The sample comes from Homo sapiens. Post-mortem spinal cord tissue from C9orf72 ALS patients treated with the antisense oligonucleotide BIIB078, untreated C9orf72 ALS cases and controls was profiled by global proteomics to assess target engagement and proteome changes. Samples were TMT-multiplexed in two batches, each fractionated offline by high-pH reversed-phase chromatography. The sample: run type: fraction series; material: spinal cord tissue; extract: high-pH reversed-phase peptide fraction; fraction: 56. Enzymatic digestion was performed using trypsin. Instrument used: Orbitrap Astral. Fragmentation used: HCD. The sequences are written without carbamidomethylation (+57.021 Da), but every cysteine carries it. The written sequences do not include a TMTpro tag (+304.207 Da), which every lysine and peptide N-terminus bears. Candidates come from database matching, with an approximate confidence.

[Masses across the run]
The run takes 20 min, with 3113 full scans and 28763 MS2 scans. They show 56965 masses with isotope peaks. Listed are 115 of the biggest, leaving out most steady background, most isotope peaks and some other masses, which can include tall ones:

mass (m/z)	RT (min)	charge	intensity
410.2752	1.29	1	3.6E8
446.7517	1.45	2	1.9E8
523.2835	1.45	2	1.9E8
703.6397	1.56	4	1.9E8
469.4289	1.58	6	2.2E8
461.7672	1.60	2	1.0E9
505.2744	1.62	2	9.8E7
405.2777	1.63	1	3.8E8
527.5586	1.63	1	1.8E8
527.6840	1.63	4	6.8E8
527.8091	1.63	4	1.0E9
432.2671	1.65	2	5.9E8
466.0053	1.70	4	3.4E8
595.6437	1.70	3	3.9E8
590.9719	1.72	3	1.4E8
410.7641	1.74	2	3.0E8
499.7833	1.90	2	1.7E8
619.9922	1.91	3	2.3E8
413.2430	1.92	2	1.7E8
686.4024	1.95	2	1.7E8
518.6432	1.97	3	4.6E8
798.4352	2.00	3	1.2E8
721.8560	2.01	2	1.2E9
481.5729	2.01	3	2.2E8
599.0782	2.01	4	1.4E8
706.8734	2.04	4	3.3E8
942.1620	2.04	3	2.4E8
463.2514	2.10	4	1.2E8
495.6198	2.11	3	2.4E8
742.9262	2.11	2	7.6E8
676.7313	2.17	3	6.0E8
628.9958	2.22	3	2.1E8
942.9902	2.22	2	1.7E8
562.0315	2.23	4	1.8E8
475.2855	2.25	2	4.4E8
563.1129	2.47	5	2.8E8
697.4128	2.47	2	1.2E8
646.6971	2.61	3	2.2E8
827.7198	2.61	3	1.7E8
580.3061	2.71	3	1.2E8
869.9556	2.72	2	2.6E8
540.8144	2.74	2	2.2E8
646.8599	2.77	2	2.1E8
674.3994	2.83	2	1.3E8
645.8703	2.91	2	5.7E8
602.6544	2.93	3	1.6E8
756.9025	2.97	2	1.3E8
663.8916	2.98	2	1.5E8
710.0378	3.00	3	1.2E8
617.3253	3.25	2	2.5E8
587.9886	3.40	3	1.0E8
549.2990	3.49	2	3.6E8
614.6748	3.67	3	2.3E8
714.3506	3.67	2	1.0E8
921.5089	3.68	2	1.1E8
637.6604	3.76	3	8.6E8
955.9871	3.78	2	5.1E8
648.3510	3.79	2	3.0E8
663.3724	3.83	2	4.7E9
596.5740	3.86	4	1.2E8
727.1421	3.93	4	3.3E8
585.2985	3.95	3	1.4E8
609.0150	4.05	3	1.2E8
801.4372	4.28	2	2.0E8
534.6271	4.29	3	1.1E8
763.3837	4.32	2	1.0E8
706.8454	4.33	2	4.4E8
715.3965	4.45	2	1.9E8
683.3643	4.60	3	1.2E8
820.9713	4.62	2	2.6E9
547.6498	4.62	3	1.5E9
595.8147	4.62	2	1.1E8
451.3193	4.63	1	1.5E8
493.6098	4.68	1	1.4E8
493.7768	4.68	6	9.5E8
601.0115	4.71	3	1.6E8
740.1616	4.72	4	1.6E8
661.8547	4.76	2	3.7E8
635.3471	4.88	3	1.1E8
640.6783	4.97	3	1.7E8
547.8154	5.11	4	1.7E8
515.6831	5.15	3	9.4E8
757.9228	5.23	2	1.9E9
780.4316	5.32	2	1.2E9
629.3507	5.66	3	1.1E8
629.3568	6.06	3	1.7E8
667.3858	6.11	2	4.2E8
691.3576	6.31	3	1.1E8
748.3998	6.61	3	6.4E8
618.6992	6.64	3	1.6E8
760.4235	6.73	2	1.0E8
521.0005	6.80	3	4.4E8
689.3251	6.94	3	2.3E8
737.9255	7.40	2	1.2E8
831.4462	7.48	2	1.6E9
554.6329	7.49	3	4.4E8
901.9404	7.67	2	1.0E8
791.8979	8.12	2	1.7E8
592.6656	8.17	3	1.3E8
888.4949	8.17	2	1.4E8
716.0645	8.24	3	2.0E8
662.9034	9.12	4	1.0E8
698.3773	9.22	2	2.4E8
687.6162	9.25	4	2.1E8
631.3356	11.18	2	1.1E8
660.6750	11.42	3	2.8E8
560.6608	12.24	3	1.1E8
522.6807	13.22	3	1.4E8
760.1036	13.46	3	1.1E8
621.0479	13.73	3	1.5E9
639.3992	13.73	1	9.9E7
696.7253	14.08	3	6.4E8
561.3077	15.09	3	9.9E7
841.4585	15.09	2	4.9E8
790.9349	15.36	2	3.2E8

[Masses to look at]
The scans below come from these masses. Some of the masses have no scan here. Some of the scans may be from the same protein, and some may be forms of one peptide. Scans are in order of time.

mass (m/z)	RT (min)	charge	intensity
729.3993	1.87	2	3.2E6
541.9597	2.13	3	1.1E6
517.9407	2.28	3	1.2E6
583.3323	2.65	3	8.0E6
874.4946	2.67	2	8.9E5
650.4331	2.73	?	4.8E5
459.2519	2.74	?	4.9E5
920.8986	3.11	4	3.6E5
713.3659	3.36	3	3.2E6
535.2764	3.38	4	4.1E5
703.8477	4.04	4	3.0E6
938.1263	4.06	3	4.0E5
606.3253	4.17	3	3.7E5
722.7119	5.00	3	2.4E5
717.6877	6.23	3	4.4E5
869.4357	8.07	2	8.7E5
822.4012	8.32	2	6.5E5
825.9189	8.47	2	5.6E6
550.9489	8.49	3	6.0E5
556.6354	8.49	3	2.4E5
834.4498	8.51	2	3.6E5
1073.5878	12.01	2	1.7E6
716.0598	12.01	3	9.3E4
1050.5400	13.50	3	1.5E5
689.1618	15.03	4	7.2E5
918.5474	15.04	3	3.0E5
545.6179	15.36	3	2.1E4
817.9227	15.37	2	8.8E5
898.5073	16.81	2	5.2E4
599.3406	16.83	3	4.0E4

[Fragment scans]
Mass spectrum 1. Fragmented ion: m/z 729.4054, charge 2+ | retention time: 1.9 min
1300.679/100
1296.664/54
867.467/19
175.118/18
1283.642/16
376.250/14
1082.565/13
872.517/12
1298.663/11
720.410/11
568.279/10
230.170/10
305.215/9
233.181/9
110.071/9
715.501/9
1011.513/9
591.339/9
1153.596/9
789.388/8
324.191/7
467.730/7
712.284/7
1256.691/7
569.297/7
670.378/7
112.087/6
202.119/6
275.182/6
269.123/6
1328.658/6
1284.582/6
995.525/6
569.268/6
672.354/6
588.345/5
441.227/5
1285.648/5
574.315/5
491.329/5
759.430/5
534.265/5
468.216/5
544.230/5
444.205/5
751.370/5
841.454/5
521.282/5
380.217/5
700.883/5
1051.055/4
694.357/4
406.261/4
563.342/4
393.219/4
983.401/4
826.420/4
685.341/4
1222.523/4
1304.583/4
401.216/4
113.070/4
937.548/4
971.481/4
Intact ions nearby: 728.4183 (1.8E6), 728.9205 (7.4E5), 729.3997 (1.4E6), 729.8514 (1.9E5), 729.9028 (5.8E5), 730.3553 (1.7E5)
Marked peaks: [(175.118, "y1"), (401.216, "y3"), (867.467, "y8"), (995.525, "y9"), (1082.565, "y10"), (376.250, "b1"), (591.339, "b3"), (759.430, "b5"), (872.517, "b6"), (568.279, "y5-H2O"), (569.268, "y5-NH3"), (574.315, "b3-NH3"), (670.378, "b4-H2O"), (563.342, "a3"), (112.087, "imm R-NH3"), (305.215, "whole tag")]
Match: ASQPALQGPER - firm, 99%
Source protein: Basement membrane-specific heparan sulfate proteoglycan core protein (HSPG2, P98160)

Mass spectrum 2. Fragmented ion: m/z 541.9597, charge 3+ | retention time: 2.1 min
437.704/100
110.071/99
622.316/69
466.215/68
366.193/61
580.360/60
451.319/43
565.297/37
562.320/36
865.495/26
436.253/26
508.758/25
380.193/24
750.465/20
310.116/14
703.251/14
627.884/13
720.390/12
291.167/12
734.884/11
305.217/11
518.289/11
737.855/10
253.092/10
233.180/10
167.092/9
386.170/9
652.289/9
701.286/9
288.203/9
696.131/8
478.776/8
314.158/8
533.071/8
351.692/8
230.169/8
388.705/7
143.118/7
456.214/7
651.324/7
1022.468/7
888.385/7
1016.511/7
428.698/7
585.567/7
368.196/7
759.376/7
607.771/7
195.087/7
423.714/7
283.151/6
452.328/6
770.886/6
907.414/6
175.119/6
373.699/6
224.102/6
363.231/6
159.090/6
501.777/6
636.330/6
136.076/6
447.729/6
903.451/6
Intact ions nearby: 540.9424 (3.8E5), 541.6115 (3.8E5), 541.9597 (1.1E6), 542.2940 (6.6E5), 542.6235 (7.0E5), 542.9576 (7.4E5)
Marked peaks: [(451.319, "y1"), (580.360, "y2"), (750.465, "y4"), (865.495, "y5"), (501.777, "y6(2+)"), (436.253, "b1"), (565.297, "b2"), (622.316, "b3"), (759.376, "b4"), (380.193, "b4(2+)"), (437.704, "b5(2+)"), (466.215, "b6(2+)"), (428.698, "b5-H2O(2+)"), (167.092, "int GH-CO"), (195.087, "int GH"), (253.092, "int HD"), (310.116, "int GHD"), (110.071, "imm H")]
Match: MEGHDGIEK - firm, 99%
Source protein: E3 ubiquitin-protein ligase DTX3L (DTX3L, Q8TDB6)

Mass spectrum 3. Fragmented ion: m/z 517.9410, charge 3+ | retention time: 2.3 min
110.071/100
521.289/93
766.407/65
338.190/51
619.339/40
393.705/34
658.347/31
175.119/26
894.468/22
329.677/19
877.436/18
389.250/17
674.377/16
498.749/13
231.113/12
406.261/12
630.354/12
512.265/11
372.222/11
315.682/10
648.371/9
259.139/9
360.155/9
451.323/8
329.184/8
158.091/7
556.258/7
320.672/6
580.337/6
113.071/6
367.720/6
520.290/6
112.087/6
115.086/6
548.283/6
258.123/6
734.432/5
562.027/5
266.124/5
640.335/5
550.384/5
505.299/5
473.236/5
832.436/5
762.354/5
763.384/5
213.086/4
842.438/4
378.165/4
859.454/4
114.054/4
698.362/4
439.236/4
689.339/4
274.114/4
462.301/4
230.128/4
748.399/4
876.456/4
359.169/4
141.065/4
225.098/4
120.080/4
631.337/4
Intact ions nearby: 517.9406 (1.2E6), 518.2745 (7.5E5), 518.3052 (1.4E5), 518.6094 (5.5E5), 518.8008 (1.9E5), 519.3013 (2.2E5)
Marked peaks: [(175.119, "y1"), (389.250, "y3"), (619.339, "y5"), (766.407, "y6"), (894.468, "y7"), (406.261, "b1"), (521.289, "b2"), (658.347, "b3"), (329.677, "b3(2+)"), (393.705, "b4(2+)"), (158.091, "y1-NH3"), (259.139, "y2-NH3"), (372.222, "y3-NH3"), (748.399, "y6-H2O"), (876.456, "y7-H2O"), (877.436, "y7-NH3"), (640.335, "b3-H2O"), (320.672, "b3-H2O(2+)"), (630.354, "a3"), (512.265, "parent-NH3(3+)"), (266.124, "int HQ"), (360.155, "int FTE-H2O"), (378.165, "int FTE"), (110.071, "imm H"), (112.087, "imm R-NH3"), (120.080, "imm F")]
Match: TDHQFTELTR - firm, 99%
Source protein: Citrate synthase, mitochondrial (CS, O75390)

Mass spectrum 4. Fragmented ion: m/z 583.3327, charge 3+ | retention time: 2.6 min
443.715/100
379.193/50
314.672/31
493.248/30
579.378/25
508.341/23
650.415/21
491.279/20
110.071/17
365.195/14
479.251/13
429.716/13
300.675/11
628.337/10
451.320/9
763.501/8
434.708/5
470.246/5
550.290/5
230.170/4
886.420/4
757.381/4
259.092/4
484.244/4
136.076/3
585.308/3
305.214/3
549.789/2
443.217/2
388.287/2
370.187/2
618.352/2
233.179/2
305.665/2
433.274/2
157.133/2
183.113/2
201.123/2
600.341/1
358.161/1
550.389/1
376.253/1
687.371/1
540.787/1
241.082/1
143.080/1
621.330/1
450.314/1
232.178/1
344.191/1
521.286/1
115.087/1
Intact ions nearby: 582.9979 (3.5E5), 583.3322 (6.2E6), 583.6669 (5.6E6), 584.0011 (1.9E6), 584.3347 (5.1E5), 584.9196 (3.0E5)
Marked peaks: [(451.320, "y1"), (508.341, "y2"), (579.378, "y3"), (650.415, "y4"), (763.501, "y5"), (376.253, "b1"), (491.279, "b2"), (628.337, "b3"), (314.672, "b3(2+)"), (757.381, "b4"), (379.193, "b4(2+)"), (886.420, "b5"), (443.715, "b5(2+)"), (493.248, "b6(2+)"), (549.789, "b7(2+)"), (585.308, "b8(2+)"), (305.665, "b3-H2O(2+)"), (370.187, "b4-H2O(2+)"), (434.708, "b5-H2O(2+)"), (484.244, "b6-H2O(2+)"), (540.787, "b7-H2O(2+)"), (600.341, "a3"), (115.087, "int AA-CO"), (143.080, "int AA"), (241.082, "int EE-H2O"), (259.092, "int EE"), (358.161, "int EEV"), (110.071, "imm H"), (305.214, "whole tag")]
Match: AN(+0.98)HEEVLAAGK - firm, 99%
Source protein: Purine nucleoside phosphorylase (PNP, P00491)

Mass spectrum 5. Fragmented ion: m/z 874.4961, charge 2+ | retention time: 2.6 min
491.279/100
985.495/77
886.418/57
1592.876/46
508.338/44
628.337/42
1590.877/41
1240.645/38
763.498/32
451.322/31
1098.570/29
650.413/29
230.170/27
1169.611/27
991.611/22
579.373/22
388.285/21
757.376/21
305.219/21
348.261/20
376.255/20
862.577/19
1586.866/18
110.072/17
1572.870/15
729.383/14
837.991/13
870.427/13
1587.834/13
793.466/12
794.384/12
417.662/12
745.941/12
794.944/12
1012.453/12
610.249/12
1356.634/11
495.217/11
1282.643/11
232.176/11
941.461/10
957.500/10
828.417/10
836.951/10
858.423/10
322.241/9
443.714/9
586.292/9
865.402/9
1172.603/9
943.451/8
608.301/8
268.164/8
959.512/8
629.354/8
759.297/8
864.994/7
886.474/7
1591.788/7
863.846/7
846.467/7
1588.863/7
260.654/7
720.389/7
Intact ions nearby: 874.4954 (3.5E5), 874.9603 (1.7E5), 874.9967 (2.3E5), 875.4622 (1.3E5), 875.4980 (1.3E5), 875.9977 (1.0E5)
Same neutral mass as scan 4, at another charge and at about the same time. Shared peaks include that scan's b4, b5, b5(2+), y1, y2, y3, y4 and y5.
Marked peaks: [(451.322, "y1"), (508.338, "y2"), (579.373, "y3"), (650.413, "y4"), (763.498, "y5"), (862.577, "y6"), (991.611, "y7"), (629.354, "y9(2+)"), (376.255, "b1"), (491.279, "b2"), (628.337, "b3"), (757.376, "b4"), (886.418, "b5"), (443.714, "b5(2+)"), (985.495, "b6"), (1098.570, "b7"), (1169.611, "b8"), (1240.645, "b9"), (348.261, "a1"), (729.383, "a4"), (858.423, "a5"), (957.500, "a6"), (495.217, "int HEEV"), (110.072, "imm H")]
Match: AN(+0.98)HEEVLAAGK - firm, 99%
Source protein: Purine nucleoside phosphorylase (PNP, P00491)

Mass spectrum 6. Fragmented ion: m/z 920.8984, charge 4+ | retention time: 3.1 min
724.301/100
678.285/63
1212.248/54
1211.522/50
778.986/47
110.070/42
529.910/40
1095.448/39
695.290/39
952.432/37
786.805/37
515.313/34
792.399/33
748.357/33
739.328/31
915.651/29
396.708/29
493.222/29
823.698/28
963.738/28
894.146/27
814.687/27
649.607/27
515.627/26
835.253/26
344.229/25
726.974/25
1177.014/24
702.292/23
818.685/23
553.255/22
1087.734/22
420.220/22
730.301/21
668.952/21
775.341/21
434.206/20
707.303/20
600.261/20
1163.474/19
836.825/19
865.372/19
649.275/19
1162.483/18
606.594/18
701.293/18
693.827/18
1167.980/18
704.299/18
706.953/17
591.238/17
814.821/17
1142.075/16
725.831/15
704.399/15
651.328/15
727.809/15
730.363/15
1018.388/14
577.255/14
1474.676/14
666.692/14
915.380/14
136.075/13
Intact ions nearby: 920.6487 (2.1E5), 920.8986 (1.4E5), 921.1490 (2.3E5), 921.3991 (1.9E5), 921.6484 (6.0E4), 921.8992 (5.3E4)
Marked peaks: [(420.220, "y4"), (792.399, "y8"), (396.708, "y8(2+)"), (952.432, "y9"), (1211.522, "y11"), (739.328, "b10(2+)"), (865.372, "b12(2+)"), (577.255, "b12(3+)"), (649.275, "b14(3+)"), (678.285, "b15(3+)"), (707.303, "b16(3+)"), (823.698, "b19(3+)"), (1095.448, "b17-NH3(2+)"), (110.070, "imm H"), (136.075, "imm Y"), (649.607, "b14(3+)+i")]
Match: DRPCQNGGQCHDSESSSYVCVCPAGFTGSR at M+1 - fair, 75%
Source protein: Basement membrane-specific heparan sulfate proteoglycan core protein (HSPG2, P98160), if the peptide is right

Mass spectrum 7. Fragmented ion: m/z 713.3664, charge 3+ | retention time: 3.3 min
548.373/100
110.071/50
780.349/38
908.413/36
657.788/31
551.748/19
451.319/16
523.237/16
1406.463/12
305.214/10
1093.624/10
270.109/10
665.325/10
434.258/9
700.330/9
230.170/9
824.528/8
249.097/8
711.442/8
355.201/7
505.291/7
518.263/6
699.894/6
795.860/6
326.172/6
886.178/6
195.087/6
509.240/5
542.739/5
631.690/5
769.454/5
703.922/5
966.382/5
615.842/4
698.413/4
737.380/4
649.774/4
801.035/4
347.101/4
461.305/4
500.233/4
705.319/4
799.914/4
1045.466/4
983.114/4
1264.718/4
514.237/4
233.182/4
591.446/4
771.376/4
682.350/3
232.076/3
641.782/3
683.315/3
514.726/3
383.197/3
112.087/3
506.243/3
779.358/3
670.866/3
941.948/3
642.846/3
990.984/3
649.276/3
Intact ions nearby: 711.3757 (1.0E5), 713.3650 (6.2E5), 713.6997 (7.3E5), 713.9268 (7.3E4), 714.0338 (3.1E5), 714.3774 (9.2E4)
Marked peaks: [(451.319, "y1"), (548.373, "y2"), (711.442, "y3"), (824.528, "y4"), (1093.624, "y7"), (615.842, "y8(2+)"), (737.380, "y10(2+)"), (434.258, "b1"), (505.291, "b2"), (665.325, "b3"), (780.349, "b4"), (908.413, "b5"), (1045.466, "b6"), (523.237, "b6(2+)"), (551.748, "b7(2+)"), (657.788, "b9(2+)"), (795.860, "b11(2+)"), (670.866, "y9-H2O(2+)"), (514.237, "b6-H2O(2+)"), (514.726, "b6-NH3(2+)"), (542.739, "b7-H2O(2+)"), (649.276, "b9-NH3(2+)"), (705.319, "b10-H2O(2+)"), (195.087, "int HG"), (232.076, "int AC"), (270.109, "int GPD"), (326.172, "int PDL"), (347.101, "int ACD"), (110.071, "imm H"), (305.214, "whole tag"), (649.774, "b9-NH3(2+)+i")]
Match: EACDQHGPDLYPK - firm, 99%
Source protein: Oxygen-dependent coproporphyrinogen-III oxidase, mitochondrial (CPOX, P36551)

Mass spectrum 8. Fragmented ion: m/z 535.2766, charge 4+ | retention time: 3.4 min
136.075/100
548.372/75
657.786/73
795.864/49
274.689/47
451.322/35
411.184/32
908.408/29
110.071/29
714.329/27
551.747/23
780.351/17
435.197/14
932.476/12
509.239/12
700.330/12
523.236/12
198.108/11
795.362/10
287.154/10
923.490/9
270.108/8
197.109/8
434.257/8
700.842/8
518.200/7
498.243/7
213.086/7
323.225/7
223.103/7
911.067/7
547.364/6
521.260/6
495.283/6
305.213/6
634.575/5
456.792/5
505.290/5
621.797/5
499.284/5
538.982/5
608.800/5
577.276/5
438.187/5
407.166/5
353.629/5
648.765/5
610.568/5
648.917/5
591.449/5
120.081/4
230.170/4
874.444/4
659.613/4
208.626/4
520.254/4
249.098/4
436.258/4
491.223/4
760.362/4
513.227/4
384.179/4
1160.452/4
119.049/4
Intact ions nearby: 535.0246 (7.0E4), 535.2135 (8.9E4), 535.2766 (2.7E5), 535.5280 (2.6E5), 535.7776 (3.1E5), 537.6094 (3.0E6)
The same neutral mass as scan 7, in a different charge state and at about the same time. The peaks in common include scan 7's b4, b5, b6(2+), b7(2+), b9(2+), b11(2+), y1 and y2.
Marked peaks: [(451.322, "y1"), (548.372, "y2"), (274.689, "y2(2+)"), (434.257, "b1"), (505.290, "b2"), (780.351, "b4"), (908.408, "b5"), (523.236, "b6(2+)"), (551.747, "b7(2+)"), (657.786, "b9(2+)"), (714.329, "b10(2+)"), (795.864, "b11(2+)"), (213.086, "int PD"), (270.108, "int GPD"), (407.166, "int HGPD"), (110.071, "imm H"), (136.075, "imm Y"), (305.213, "whole tag")]
Match: EACDQHGPDLYPK - firm, 99%
Source protein: Oxygen-dependent coproporphyrinogen-III oxidase, mitochondrial (CPOX, P36551)

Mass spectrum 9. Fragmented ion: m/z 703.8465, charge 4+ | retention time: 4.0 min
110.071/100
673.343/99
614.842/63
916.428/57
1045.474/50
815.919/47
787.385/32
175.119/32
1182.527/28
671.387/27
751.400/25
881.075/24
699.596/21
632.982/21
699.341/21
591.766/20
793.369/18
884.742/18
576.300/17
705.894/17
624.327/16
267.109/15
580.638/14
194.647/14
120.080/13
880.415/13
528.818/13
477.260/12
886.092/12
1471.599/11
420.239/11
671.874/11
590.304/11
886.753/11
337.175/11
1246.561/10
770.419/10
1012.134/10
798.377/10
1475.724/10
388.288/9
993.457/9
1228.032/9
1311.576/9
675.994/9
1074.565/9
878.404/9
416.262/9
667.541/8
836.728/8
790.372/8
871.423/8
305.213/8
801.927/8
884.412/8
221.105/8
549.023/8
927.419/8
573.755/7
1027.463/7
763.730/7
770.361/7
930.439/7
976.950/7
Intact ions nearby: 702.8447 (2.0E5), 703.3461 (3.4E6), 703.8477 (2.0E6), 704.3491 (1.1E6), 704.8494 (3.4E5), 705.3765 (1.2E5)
Marked peaks: [(175.119, "y1"), (416.262, "y3"), (673.343, "y5"), (337.175, "y5(2+)"), (787.385, "y6"), (916.428, "y7"), (1045.474, "y8"), (1182.527, "y9"), (591.766, "y9(2+)"), (1311.576, "y10"), (1471.599, "y11"), (798.377, "y17(3+)"), (420.239, "b1"), (477.260, "b2"), (624.327, "b3"), (528.818, "b4(2+)"), (614.842, "b6(2+)"), (671.387, "b7(2+)"), (751.400, "b8(2+)"), (815.919, "b9(2+)"), (632.982, "b11(3+)"), (675.994, "b12(3+)"), (770.361, "y6-NH3"), (1027.463, "y8-H2O"), (699.341, "parent-H2O(4+)"), (267.109, "int EH"), (110.071, "imm H"), (120.080, "imm F"), (305.213, "whole tag"), (699.596, "parent-H2O(4+)+i")]
Match: DGFKGDLCEHEENPCQLR - firm, 99%
Source protein: Basement membrane-specific heparan sulfate proteoglycan core protein (HSPG2, P98160)

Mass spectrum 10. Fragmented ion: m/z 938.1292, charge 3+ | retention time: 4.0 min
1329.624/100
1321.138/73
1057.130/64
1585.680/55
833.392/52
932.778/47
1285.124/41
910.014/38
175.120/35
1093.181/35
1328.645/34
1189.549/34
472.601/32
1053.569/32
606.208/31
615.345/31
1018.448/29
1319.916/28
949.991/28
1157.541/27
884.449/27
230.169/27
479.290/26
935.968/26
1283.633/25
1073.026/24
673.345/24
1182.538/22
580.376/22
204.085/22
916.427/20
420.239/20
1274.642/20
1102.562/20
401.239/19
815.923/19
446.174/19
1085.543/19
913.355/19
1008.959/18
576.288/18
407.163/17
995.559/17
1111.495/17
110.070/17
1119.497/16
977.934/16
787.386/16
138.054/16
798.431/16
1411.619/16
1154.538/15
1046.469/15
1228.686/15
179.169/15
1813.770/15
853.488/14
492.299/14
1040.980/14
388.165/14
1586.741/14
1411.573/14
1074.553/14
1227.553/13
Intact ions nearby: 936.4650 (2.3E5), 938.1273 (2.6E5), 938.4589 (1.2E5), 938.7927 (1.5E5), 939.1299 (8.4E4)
The same neutral mass as scan 9, in a different charge state and at about the same time. Recurring here: scan 9's b1, b9(2+), y1, y5, y6, y7 and y9.
Marked peaks: [(175.120, "y1"), (576.288, "y4"), (673.345, "y5"), (787.386, "y6"), (916.427, "y7"), (1182.538, "y9"), (420.239, "b1"), (1228.686, "b6"), (815.923, "b9(2+)"), (884.449, "b10(2+)"), (110.070, "imm H")]
Match: DGFKGDLCEHEENPCQLR - good, 90%
Source protein: Basement membrane-specific heparan sulfate proteoglycan core protein (HSPG2, P98160)

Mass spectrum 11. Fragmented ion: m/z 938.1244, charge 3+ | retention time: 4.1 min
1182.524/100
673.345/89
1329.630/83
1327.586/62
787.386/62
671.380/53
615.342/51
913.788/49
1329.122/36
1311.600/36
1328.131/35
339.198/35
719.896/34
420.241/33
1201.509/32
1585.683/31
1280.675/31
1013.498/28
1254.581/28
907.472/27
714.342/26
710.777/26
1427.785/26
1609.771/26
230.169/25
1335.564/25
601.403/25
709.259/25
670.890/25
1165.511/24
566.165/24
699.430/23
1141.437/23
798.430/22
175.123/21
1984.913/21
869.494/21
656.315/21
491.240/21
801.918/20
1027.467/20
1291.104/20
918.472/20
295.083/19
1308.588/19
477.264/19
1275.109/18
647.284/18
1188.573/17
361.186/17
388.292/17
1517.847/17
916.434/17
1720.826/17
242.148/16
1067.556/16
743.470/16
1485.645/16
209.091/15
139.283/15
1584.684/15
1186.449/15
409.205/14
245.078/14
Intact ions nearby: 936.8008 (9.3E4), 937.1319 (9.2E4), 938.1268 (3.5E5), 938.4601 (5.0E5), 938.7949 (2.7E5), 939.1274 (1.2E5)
Same neutral mass as scan 9, at another charge and at about the same time. The peaks in common include that scan's b1, b2, b7(2+), y5, y6, y7, y9 and y10.
Marked peaks: [(673.345, "y5"), (787.386, "y6"), (916.434, "y7"), (1182.524, "y9"), (1311.600, "y10"), (1584.684, "y12"), (420.241, "b1"), (477.264, "b2"), (671.380, "b7(2+)"), (1013.498, "b12(2+)"), (656.315, "y5-NH3"), (1027.467, "y8-H2O"), (1165.511, "y9-NH3"), (647.284, "y10-H2O(2+)"), (1188.573, "y17-NH3(2+)"), (1254.581, "b16-NH3(2+)")]
Match: DGFKGDLCEHEENPCQLR - firm, 99%
Source protein: Basement membrane-specific heparan sulfate proteoglycan core protein (HSPG2, P98160)

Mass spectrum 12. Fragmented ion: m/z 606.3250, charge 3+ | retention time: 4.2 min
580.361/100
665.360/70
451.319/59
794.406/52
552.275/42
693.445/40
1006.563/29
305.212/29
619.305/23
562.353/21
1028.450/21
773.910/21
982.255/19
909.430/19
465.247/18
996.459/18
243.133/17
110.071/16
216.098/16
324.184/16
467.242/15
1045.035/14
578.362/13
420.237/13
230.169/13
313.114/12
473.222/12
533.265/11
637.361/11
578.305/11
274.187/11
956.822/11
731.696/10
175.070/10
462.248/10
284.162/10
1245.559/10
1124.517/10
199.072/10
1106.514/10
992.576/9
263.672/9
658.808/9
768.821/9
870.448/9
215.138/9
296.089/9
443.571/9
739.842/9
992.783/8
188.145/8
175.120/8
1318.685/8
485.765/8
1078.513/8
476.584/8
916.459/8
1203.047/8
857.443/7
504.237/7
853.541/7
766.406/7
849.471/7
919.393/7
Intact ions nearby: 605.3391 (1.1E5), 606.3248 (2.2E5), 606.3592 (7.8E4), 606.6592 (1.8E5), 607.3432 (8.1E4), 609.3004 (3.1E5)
Marked peaks: [(451.319, "y1"), (580.361, "y2"), (693.445, "y3"), (465.247, "b1"), (552.275, "b2"), (665.360, "b3"), (794.406, "b4"), (909.430, "b5"), (996.459, "b6"), (1124.517, "b7"), (562.353, "y2-H2O"), (1106.514, "b7-H2O"), (637.361, "a3"), (766.406, "a4"), (215.138, "int LE-CO"), (216.098, "int SQ"), (243.133, "int LE"), (305.212, "whole tag")]
Match: CSLEDSQIEK - firm, 99%
Source protein: Cytochrome b-c1 complex subunit 1, mitochondrial (UQCRC1, P31930)

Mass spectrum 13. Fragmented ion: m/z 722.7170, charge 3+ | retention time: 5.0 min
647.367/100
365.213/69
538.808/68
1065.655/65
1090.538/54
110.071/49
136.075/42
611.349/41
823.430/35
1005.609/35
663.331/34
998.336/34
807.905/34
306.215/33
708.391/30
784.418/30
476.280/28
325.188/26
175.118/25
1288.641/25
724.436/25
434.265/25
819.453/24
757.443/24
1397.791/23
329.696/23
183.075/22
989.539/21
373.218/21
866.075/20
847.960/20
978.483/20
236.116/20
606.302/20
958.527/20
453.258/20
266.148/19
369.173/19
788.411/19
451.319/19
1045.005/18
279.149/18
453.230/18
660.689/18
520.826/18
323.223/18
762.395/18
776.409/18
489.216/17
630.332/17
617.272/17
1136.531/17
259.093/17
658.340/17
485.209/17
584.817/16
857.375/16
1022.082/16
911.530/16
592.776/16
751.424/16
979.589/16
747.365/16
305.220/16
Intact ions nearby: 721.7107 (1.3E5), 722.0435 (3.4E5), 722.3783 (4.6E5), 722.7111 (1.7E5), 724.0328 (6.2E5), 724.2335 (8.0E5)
Marked peaks: [(451.319, "y1"), (611.349, "y2"), (724.436, "y3"), (538.808, "y7(2+)"), (647.367, "b4"), (776.409, "b5"), (1090.538, "b9"), (266.148, "int PPA")]
Match: EGGVEEAGGPPASLCK - good, 90%
Source protein: Zinc finger and BTB domain-containing protein 47 (ZBTB47, Q9UFB7)

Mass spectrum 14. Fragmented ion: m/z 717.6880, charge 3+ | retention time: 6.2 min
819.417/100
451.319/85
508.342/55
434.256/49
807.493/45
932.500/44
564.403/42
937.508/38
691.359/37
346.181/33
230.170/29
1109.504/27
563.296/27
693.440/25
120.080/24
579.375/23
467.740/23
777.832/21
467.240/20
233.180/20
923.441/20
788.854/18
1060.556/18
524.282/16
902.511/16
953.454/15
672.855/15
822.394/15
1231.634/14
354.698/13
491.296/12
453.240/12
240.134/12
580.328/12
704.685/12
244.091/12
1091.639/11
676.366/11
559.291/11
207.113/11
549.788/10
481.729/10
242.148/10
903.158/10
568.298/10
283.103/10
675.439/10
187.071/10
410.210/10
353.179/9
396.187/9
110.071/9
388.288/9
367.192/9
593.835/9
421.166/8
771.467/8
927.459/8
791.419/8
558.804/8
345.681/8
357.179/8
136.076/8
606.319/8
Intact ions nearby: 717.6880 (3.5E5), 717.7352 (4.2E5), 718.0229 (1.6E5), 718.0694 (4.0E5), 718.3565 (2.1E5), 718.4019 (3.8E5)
Marked peaks: [(451.319, "y1"), (508.342, "y2"), (579.375, "y3"), (491.296, "b1"), (606.319, "b2"), (822.394, "b4"), (923.441, "b5"), (1109.504, "b7"), (120.080, "imm F")]
Match: WDSETGENDSFAGK - firm, 99%
Source protein: WD repeat-containing protein 1 (WDR1, O75083)

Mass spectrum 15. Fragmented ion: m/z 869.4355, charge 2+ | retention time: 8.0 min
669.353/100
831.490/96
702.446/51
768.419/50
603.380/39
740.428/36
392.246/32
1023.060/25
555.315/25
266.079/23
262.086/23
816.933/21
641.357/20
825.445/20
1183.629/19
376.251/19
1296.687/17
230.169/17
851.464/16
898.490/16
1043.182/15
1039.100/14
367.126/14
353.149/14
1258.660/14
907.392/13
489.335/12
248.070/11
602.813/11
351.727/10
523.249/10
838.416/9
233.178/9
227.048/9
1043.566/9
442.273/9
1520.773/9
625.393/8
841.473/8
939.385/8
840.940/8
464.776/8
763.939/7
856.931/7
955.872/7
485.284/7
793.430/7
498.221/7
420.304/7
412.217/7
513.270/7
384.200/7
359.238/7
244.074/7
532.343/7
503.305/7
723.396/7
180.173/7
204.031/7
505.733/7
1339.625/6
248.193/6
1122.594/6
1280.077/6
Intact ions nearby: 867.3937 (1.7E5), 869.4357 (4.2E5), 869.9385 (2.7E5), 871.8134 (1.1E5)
Marked peaks: [(266.079, "y2"), (367.126, "y3"), (907.392, "y9"), (376.251, "b1"), (489.335, "b2"), (603.380, "b3"), (702.446, "b4"), (831.490, "b5"), (1043.566, "b7"), (1258.660, "b10"), (248.070, "y2-H2O"), (1183.629, "b9-H2O")]
Match: ALNVEPDGTGLTCS - firm, 99%
Source protein: Peroxiredoxin-5, mitochondrial (PRDX5, P30044)

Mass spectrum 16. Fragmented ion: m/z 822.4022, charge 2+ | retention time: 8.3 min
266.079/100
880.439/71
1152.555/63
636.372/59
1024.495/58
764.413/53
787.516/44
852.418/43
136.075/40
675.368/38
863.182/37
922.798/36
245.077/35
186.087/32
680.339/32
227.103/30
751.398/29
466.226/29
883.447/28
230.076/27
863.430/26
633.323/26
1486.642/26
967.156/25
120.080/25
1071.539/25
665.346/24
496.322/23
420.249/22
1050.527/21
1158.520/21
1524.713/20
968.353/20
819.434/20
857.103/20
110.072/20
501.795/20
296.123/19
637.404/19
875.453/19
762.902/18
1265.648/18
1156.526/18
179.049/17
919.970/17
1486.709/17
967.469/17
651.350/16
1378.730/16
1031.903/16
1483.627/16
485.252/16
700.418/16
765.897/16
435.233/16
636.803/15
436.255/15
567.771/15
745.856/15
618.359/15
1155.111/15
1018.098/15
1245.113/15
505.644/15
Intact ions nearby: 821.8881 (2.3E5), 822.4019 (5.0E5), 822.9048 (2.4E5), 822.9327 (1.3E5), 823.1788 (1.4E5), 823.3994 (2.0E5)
Marked peaks: [(179.049, "y1"), (266.079, "y2"), (436.255, "b1"), (636.372, "b3"), (751.398, "b4"), (880.439, "b5"), (967.469, "b6"), (1024.495, "b7"), (1152.555, "b8"), (1265.648, "b9"), (1378.730, "b10"), (618.359, "b3-H2O")]
Match: MTVDESGQLISC - firm, 99%
Source protein: WD repeat-containing protein 1 (WDR1, O75083)

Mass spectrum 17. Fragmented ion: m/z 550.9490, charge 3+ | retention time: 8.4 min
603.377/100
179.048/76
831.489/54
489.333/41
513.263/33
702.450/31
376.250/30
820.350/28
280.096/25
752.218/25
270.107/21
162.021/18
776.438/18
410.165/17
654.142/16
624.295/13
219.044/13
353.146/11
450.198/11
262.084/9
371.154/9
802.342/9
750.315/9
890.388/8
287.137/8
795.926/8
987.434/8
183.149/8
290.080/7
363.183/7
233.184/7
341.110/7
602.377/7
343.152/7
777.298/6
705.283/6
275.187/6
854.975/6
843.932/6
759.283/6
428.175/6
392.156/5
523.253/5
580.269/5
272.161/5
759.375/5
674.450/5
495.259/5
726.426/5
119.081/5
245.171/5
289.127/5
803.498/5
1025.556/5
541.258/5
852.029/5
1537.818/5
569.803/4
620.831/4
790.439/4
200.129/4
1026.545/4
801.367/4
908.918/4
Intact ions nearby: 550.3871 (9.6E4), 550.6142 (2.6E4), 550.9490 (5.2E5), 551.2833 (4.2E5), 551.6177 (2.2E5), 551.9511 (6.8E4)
Compared with scan 15, this peptide measures about 87.03 Da lighter. Recurring here: that scan's b1, b2, b3, b4 and b5. Shifted by that mass: that scan's y2 to 179.048 (y1 here), y3 to 280.096 (y2 here), y9 to 820.350 (y8 here).
Marked peaks: [(179.048, "y1"), (280.096, "y2"), (450.198, "y4"), (820.350, "y8"), (376.250, "b1"), (489.333, "b2"), (603.377, "b3"), (702.450, "b4"), (831.489, "b5"), (262.084, "y2-H2O"), (705.283, "y7-H2O"), (802.342, "y8-H2O"), (1025.556, "b7-H2O"), (1026.545, "b7-NH3"), (674.450, "a4"), (803.498, "a5"), (270.107, "int PDG"), (272.161, "int TGL"), (371.154, "int PDGT"), (428.175, "int PDGTG"), (541.258, "int PDGTGL")]
Match: ALNVEPDGTGLTC - firm, 99%
Source protein: Peroxiredoxin-5, mitochondrial (PRDX5, P30044)

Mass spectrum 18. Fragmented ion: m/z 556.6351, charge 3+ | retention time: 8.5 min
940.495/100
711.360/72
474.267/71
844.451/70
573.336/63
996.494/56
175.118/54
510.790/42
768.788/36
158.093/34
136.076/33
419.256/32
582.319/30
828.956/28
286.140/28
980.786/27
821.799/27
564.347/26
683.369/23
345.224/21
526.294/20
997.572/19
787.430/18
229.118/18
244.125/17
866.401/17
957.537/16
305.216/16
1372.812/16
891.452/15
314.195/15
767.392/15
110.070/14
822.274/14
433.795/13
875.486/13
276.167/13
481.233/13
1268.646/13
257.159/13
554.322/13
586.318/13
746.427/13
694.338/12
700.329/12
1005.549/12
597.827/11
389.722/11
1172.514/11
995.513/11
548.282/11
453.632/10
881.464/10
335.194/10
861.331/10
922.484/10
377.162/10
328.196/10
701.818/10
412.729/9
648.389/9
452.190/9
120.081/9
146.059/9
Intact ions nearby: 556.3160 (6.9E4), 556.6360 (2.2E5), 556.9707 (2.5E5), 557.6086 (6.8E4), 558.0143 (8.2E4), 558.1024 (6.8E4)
Marked peaks: [(175.118, "y1"), (345.224, "y3"), (474.267, "y4"), (573.336, "y5"), (787.430, "y7"), (844.451, "y8"), (957.537, "y9"), (419.256, "b1"), (582.319, "b2"), (711.360, "b3"), (881.464, "b5"), (996.494, "b6"), (158.093, "y1-NH3"), (257.159, "y2-NH3"), (328.196, "y3-NH3"), (694.338, "b3-NH3"), (554.322, "a2"), (683.369, "a3"), (229.118, "int VE"), (286.140, "int LGD"), (136.076, "imm Y"), (305.216, "whole tag")]
Match: NYELGDVVEAVR - firm, 99%
Source protein: E3 ubiquitin-protein ligase RNF31 (RNF31, Q96EP0)

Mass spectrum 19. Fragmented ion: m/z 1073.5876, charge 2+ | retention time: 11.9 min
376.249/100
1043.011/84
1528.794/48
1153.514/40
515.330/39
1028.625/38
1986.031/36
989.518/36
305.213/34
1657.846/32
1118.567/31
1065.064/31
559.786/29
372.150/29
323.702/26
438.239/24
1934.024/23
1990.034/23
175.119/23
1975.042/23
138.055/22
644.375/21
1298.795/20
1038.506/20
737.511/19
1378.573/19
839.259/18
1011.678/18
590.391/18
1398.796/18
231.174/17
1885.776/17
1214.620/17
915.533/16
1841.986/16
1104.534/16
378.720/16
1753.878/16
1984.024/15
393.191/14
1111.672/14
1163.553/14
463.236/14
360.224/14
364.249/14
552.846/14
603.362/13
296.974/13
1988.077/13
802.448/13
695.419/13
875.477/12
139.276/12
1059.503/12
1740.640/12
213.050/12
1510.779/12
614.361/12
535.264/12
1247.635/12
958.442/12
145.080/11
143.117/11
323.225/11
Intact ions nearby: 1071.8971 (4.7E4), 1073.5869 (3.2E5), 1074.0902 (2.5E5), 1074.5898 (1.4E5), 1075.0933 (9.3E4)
Marked peaks: [(175.119, "y1"), (515.330, "y5"), (644.375, "y6"), (802.448, "y8"), (915.533, "y9"), (1028.625, "y10"), (1528.794, "y14"), (1657.846, "y15"), (376.249, "b1"), (875.477, "b5"), (989.518, "b6"), (1118.567, "b7"), (1510.779, "y14-H2O"), (1753.878, "y16-NH3"), (1214.620, "b8-NH3"), (590.391, "a3"), (1065.064, "parent-NH3(2+)"), (372.150, "int EQN"), (305.213, "whole tag")]
Match: ALEEQNELLSAELGGLR - firm, 99%
Source protein: Nestin (NES, P48681)

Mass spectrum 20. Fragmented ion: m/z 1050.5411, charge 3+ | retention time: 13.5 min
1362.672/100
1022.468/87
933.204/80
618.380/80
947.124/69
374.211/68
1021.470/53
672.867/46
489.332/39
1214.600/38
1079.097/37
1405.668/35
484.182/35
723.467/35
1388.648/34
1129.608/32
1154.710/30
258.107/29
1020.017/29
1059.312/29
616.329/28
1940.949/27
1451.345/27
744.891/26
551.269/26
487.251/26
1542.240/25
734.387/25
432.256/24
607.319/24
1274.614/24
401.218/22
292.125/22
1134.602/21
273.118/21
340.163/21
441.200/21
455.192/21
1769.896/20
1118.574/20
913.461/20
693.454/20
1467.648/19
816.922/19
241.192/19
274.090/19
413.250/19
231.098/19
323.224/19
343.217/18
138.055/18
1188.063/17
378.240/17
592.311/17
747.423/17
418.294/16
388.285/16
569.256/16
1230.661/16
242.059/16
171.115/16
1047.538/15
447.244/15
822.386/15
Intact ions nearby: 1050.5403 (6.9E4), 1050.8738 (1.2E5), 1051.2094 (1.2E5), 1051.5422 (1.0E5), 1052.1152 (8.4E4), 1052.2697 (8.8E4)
Marked peaks: [(822.386, "y7"), (1021.470, "y9"), (1405.668, "y13"), (489.332, "b2"), (618.380, "b3"), (747.423, "b4"), (1118.574, "b7"), (1274.614, "y11-NH3"), (1388.648, "y13-NH3"), (1214.600, "b8-NH3")]
Match: ALEEQNELLSAELGGLR(+0.98)AQSADTSWR - fair, 70%; else ALEEQNELLSAELGGLRAQ(+0.98)SADTSWR - speculative, 5%
The peaks do not settle the modification site.
Source protein: Nestin (NES, P48681), if the peptide is right

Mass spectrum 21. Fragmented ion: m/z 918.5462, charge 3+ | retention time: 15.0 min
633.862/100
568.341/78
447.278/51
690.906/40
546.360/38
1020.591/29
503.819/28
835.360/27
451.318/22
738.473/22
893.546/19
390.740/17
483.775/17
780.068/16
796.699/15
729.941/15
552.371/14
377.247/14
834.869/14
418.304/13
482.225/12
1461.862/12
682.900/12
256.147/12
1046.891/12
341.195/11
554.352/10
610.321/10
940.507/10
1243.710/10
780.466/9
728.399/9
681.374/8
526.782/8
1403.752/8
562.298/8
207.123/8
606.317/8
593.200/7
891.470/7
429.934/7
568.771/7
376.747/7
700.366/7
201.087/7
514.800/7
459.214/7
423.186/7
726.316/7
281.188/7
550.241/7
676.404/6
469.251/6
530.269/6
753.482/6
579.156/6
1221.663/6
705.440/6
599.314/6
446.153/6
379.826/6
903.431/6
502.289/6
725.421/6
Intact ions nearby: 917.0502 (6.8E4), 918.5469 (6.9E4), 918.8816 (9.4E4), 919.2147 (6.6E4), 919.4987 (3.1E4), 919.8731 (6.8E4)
Marked peaks: [(451.318, "y1"), (552.371, "y2"), (738.473, "y4"), (1020.591, "y7"), (418.304, "b1"), (546.360, "b2"), (780.466, "b4"), (390.740, "b4(2+)"), (893.546, "b5"), (447.278, "b5(2+)"), (503.819, "b6(2+)"), (568.341, "b7(2+)"), (633.862, "b8(2+)"), (502.289, "y7-NH3(2+)"), (1243.710, "y9-H2O")]
Match: LQPHLLEMLIQLPANSVTK - firm, 99%
Source protein: GPI-anchor transamidase component PIGT (PIGT, Q969N2)

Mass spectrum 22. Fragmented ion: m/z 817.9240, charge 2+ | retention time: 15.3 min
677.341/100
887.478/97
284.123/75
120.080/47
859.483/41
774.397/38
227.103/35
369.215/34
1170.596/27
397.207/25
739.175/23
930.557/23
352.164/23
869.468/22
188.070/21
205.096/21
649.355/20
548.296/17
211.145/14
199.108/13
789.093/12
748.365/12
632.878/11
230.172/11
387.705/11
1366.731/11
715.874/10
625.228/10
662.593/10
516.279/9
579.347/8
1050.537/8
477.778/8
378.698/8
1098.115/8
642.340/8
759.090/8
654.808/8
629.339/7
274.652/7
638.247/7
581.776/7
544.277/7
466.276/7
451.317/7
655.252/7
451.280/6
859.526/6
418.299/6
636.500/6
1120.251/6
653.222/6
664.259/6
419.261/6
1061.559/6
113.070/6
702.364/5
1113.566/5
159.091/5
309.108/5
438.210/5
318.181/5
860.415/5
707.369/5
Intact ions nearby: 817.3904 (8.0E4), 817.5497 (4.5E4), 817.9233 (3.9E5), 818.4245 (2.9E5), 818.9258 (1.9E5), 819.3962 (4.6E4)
Marked peaks: [(205.096, "y1"), (352.164, "y2"), (748.365, "y6"), (419.261, "b2"), (548.296, "b3"), (677.341, "b4"), (774.397, "b5"), (887.478, "b6"), (1113.566, "b8"), (1170.596, "b9"), (869.468, "b6-H2O"), (859.483, "a6"), (199.108, "int EP-CO"), (211.145, "int PL"), (227.103, "int EP"), (284.123, "int PEG"), (318.181, "int GLF"), (397.207, "int LPEG"), (544.277, "int PEGLF"), (120.080, "imm F"), (159.091, "imm W")]
Match: GGEEPLPEGLFW - firm, 99%
Source protein: Citrate synthase, mitochondrial (CS, O75390)

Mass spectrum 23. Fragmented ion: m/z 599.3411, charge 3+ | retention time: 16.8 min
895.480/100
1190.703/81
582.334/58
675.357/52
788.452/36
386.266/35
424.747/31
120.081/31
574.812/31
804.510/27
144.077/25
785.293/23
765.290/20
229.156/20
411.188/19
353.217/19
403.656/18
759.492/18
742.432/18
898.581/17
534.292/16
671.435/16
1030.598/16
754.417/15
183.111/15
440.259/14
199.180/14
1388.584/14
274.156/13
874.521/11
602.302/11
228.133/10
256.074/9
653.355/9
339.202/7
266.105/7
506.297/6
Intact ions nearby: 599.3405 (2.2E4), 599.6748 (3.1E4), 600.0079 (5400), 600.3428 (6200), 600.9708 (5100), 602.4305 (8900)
Marked peaks: [(675.357, "y5"), (653.355, "b3"), (895.480, "b5"), (120.081, "imm F")]
Match: SNFLELICQVLR - good, 90%
Source protein: NFX1-type zinc finger-containing protein 1 (ZNFX1, Q9P2E3)

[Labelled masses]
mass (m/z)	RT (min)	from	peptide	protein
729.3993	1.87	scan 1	ASQPALQGPER	HSPG2
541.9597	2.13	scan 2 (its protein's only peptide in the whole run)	MEGHDGIEK	DTX3L (rests on one peptide)
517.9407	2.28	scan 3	TDHQFTELTR	CS
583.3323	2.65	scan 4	AN(+0.98)HEEVLAAGK	PNP
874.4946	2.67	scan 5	AN(+0.98)HEEVLAAGK	PNP
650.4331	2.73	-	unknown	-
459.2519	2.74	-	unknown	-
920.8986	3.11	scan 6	DRPCQNGGQCHDSESSSYVCVCPAGFTGSR at M+1 (uncertain)	HSPG2, if the peptide is right
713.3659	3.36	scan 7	EACDQHGPDLYPK	CPOX
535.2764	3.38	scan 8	EACDQHGPDLYPK	CPOX
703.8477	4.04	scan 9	DGFKGDLCEHEENPCQLR	HSPG2
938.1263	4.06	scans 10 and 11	DGFKGDLCEHEENPCQLR	HSPG2
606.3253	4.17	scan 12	CSLEDSQIEK	UQCRC1
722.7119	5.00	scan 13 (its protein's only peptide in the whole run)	EGGVEEAGGPPASLCK	ZBTB47 (rests on one peptide)
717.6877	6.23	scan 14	WDSETGENDSFAGK	WDR1
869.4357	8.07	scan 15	ALNVEPDGTGLTCS	PRDX5
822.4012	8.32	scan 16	MTVDESGQLISC	WDR1
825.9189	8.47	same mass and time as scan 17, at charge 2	ALNVEPDGTGLTC	PRDX5
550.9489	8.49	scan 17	ALNVEPDGTGLTC	PRDX5
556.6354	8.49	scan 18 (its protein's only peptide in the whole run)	NYELGDVVEAVR	RNF31 (rests on one peptide)
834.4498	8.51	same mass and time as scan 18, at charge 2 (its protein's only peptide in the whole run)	NYELGDVVEAVR	RNF31 (rests on one peptide)
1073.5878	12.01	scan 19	ALEEQNELLSAELGGLR	NES
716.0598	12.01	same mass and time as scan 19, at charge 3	ALEEQNELLSAELGGLR	NES
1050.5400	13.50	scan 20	ALEEQNELLSAELGGLR(+0.98)AQSADTSWR (uncertain)	NES, if the peptide is right
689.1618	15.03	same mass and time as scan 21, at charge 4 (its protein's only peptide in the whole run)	LQPHLLEMLIQLPANSVTK	PIGT (rests on one peptide)
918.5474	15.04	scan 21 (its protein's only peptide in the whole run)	LQPHLLEMLIQLPANSVTK	PIGT (rests on one peptide)
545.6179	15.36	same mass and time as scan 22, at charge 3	GGEEPLPEGLFW	CS
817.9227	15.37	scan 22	GGEEPLPEGLFW	CS
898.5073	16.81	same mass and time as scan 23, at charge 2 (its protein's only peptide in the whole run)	SNFLELICQVLR	ZNFX1 (rests on one peptide)
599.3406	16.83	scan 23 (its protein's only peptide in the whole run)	SNFLELICQVLR	ZNFX1 (rests on one peptide)

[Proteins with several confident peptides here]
- Scans 1, 9, 10 and 11: 2 peptides of Basement membrane-specific heparan sulfate proteoglycan core protein (HSPG2, P98160). These scans cover residues 1446-1456 and 4133-4150 of its 4391 residues. Scan 6 may belong here too.
- Scans 3 and 22: 2 peptides of Citrate synthase, mitochondrial (CS, O75390). These scans cover residues 110-121 and 247-256 of its 466 residues.
- Scans 14 and 16: 2 peptides of WD repeat-containing protein 1 (WDR1, O75083). These scans cover residues 349-362 and 371-382 of its 606 residues.
- Scans 15 and 17: 2 peptides of Peroxiredoxin-5, mitochondrial (PRDX5, P30044). These scans cover residues 192-205 of its 214 residues.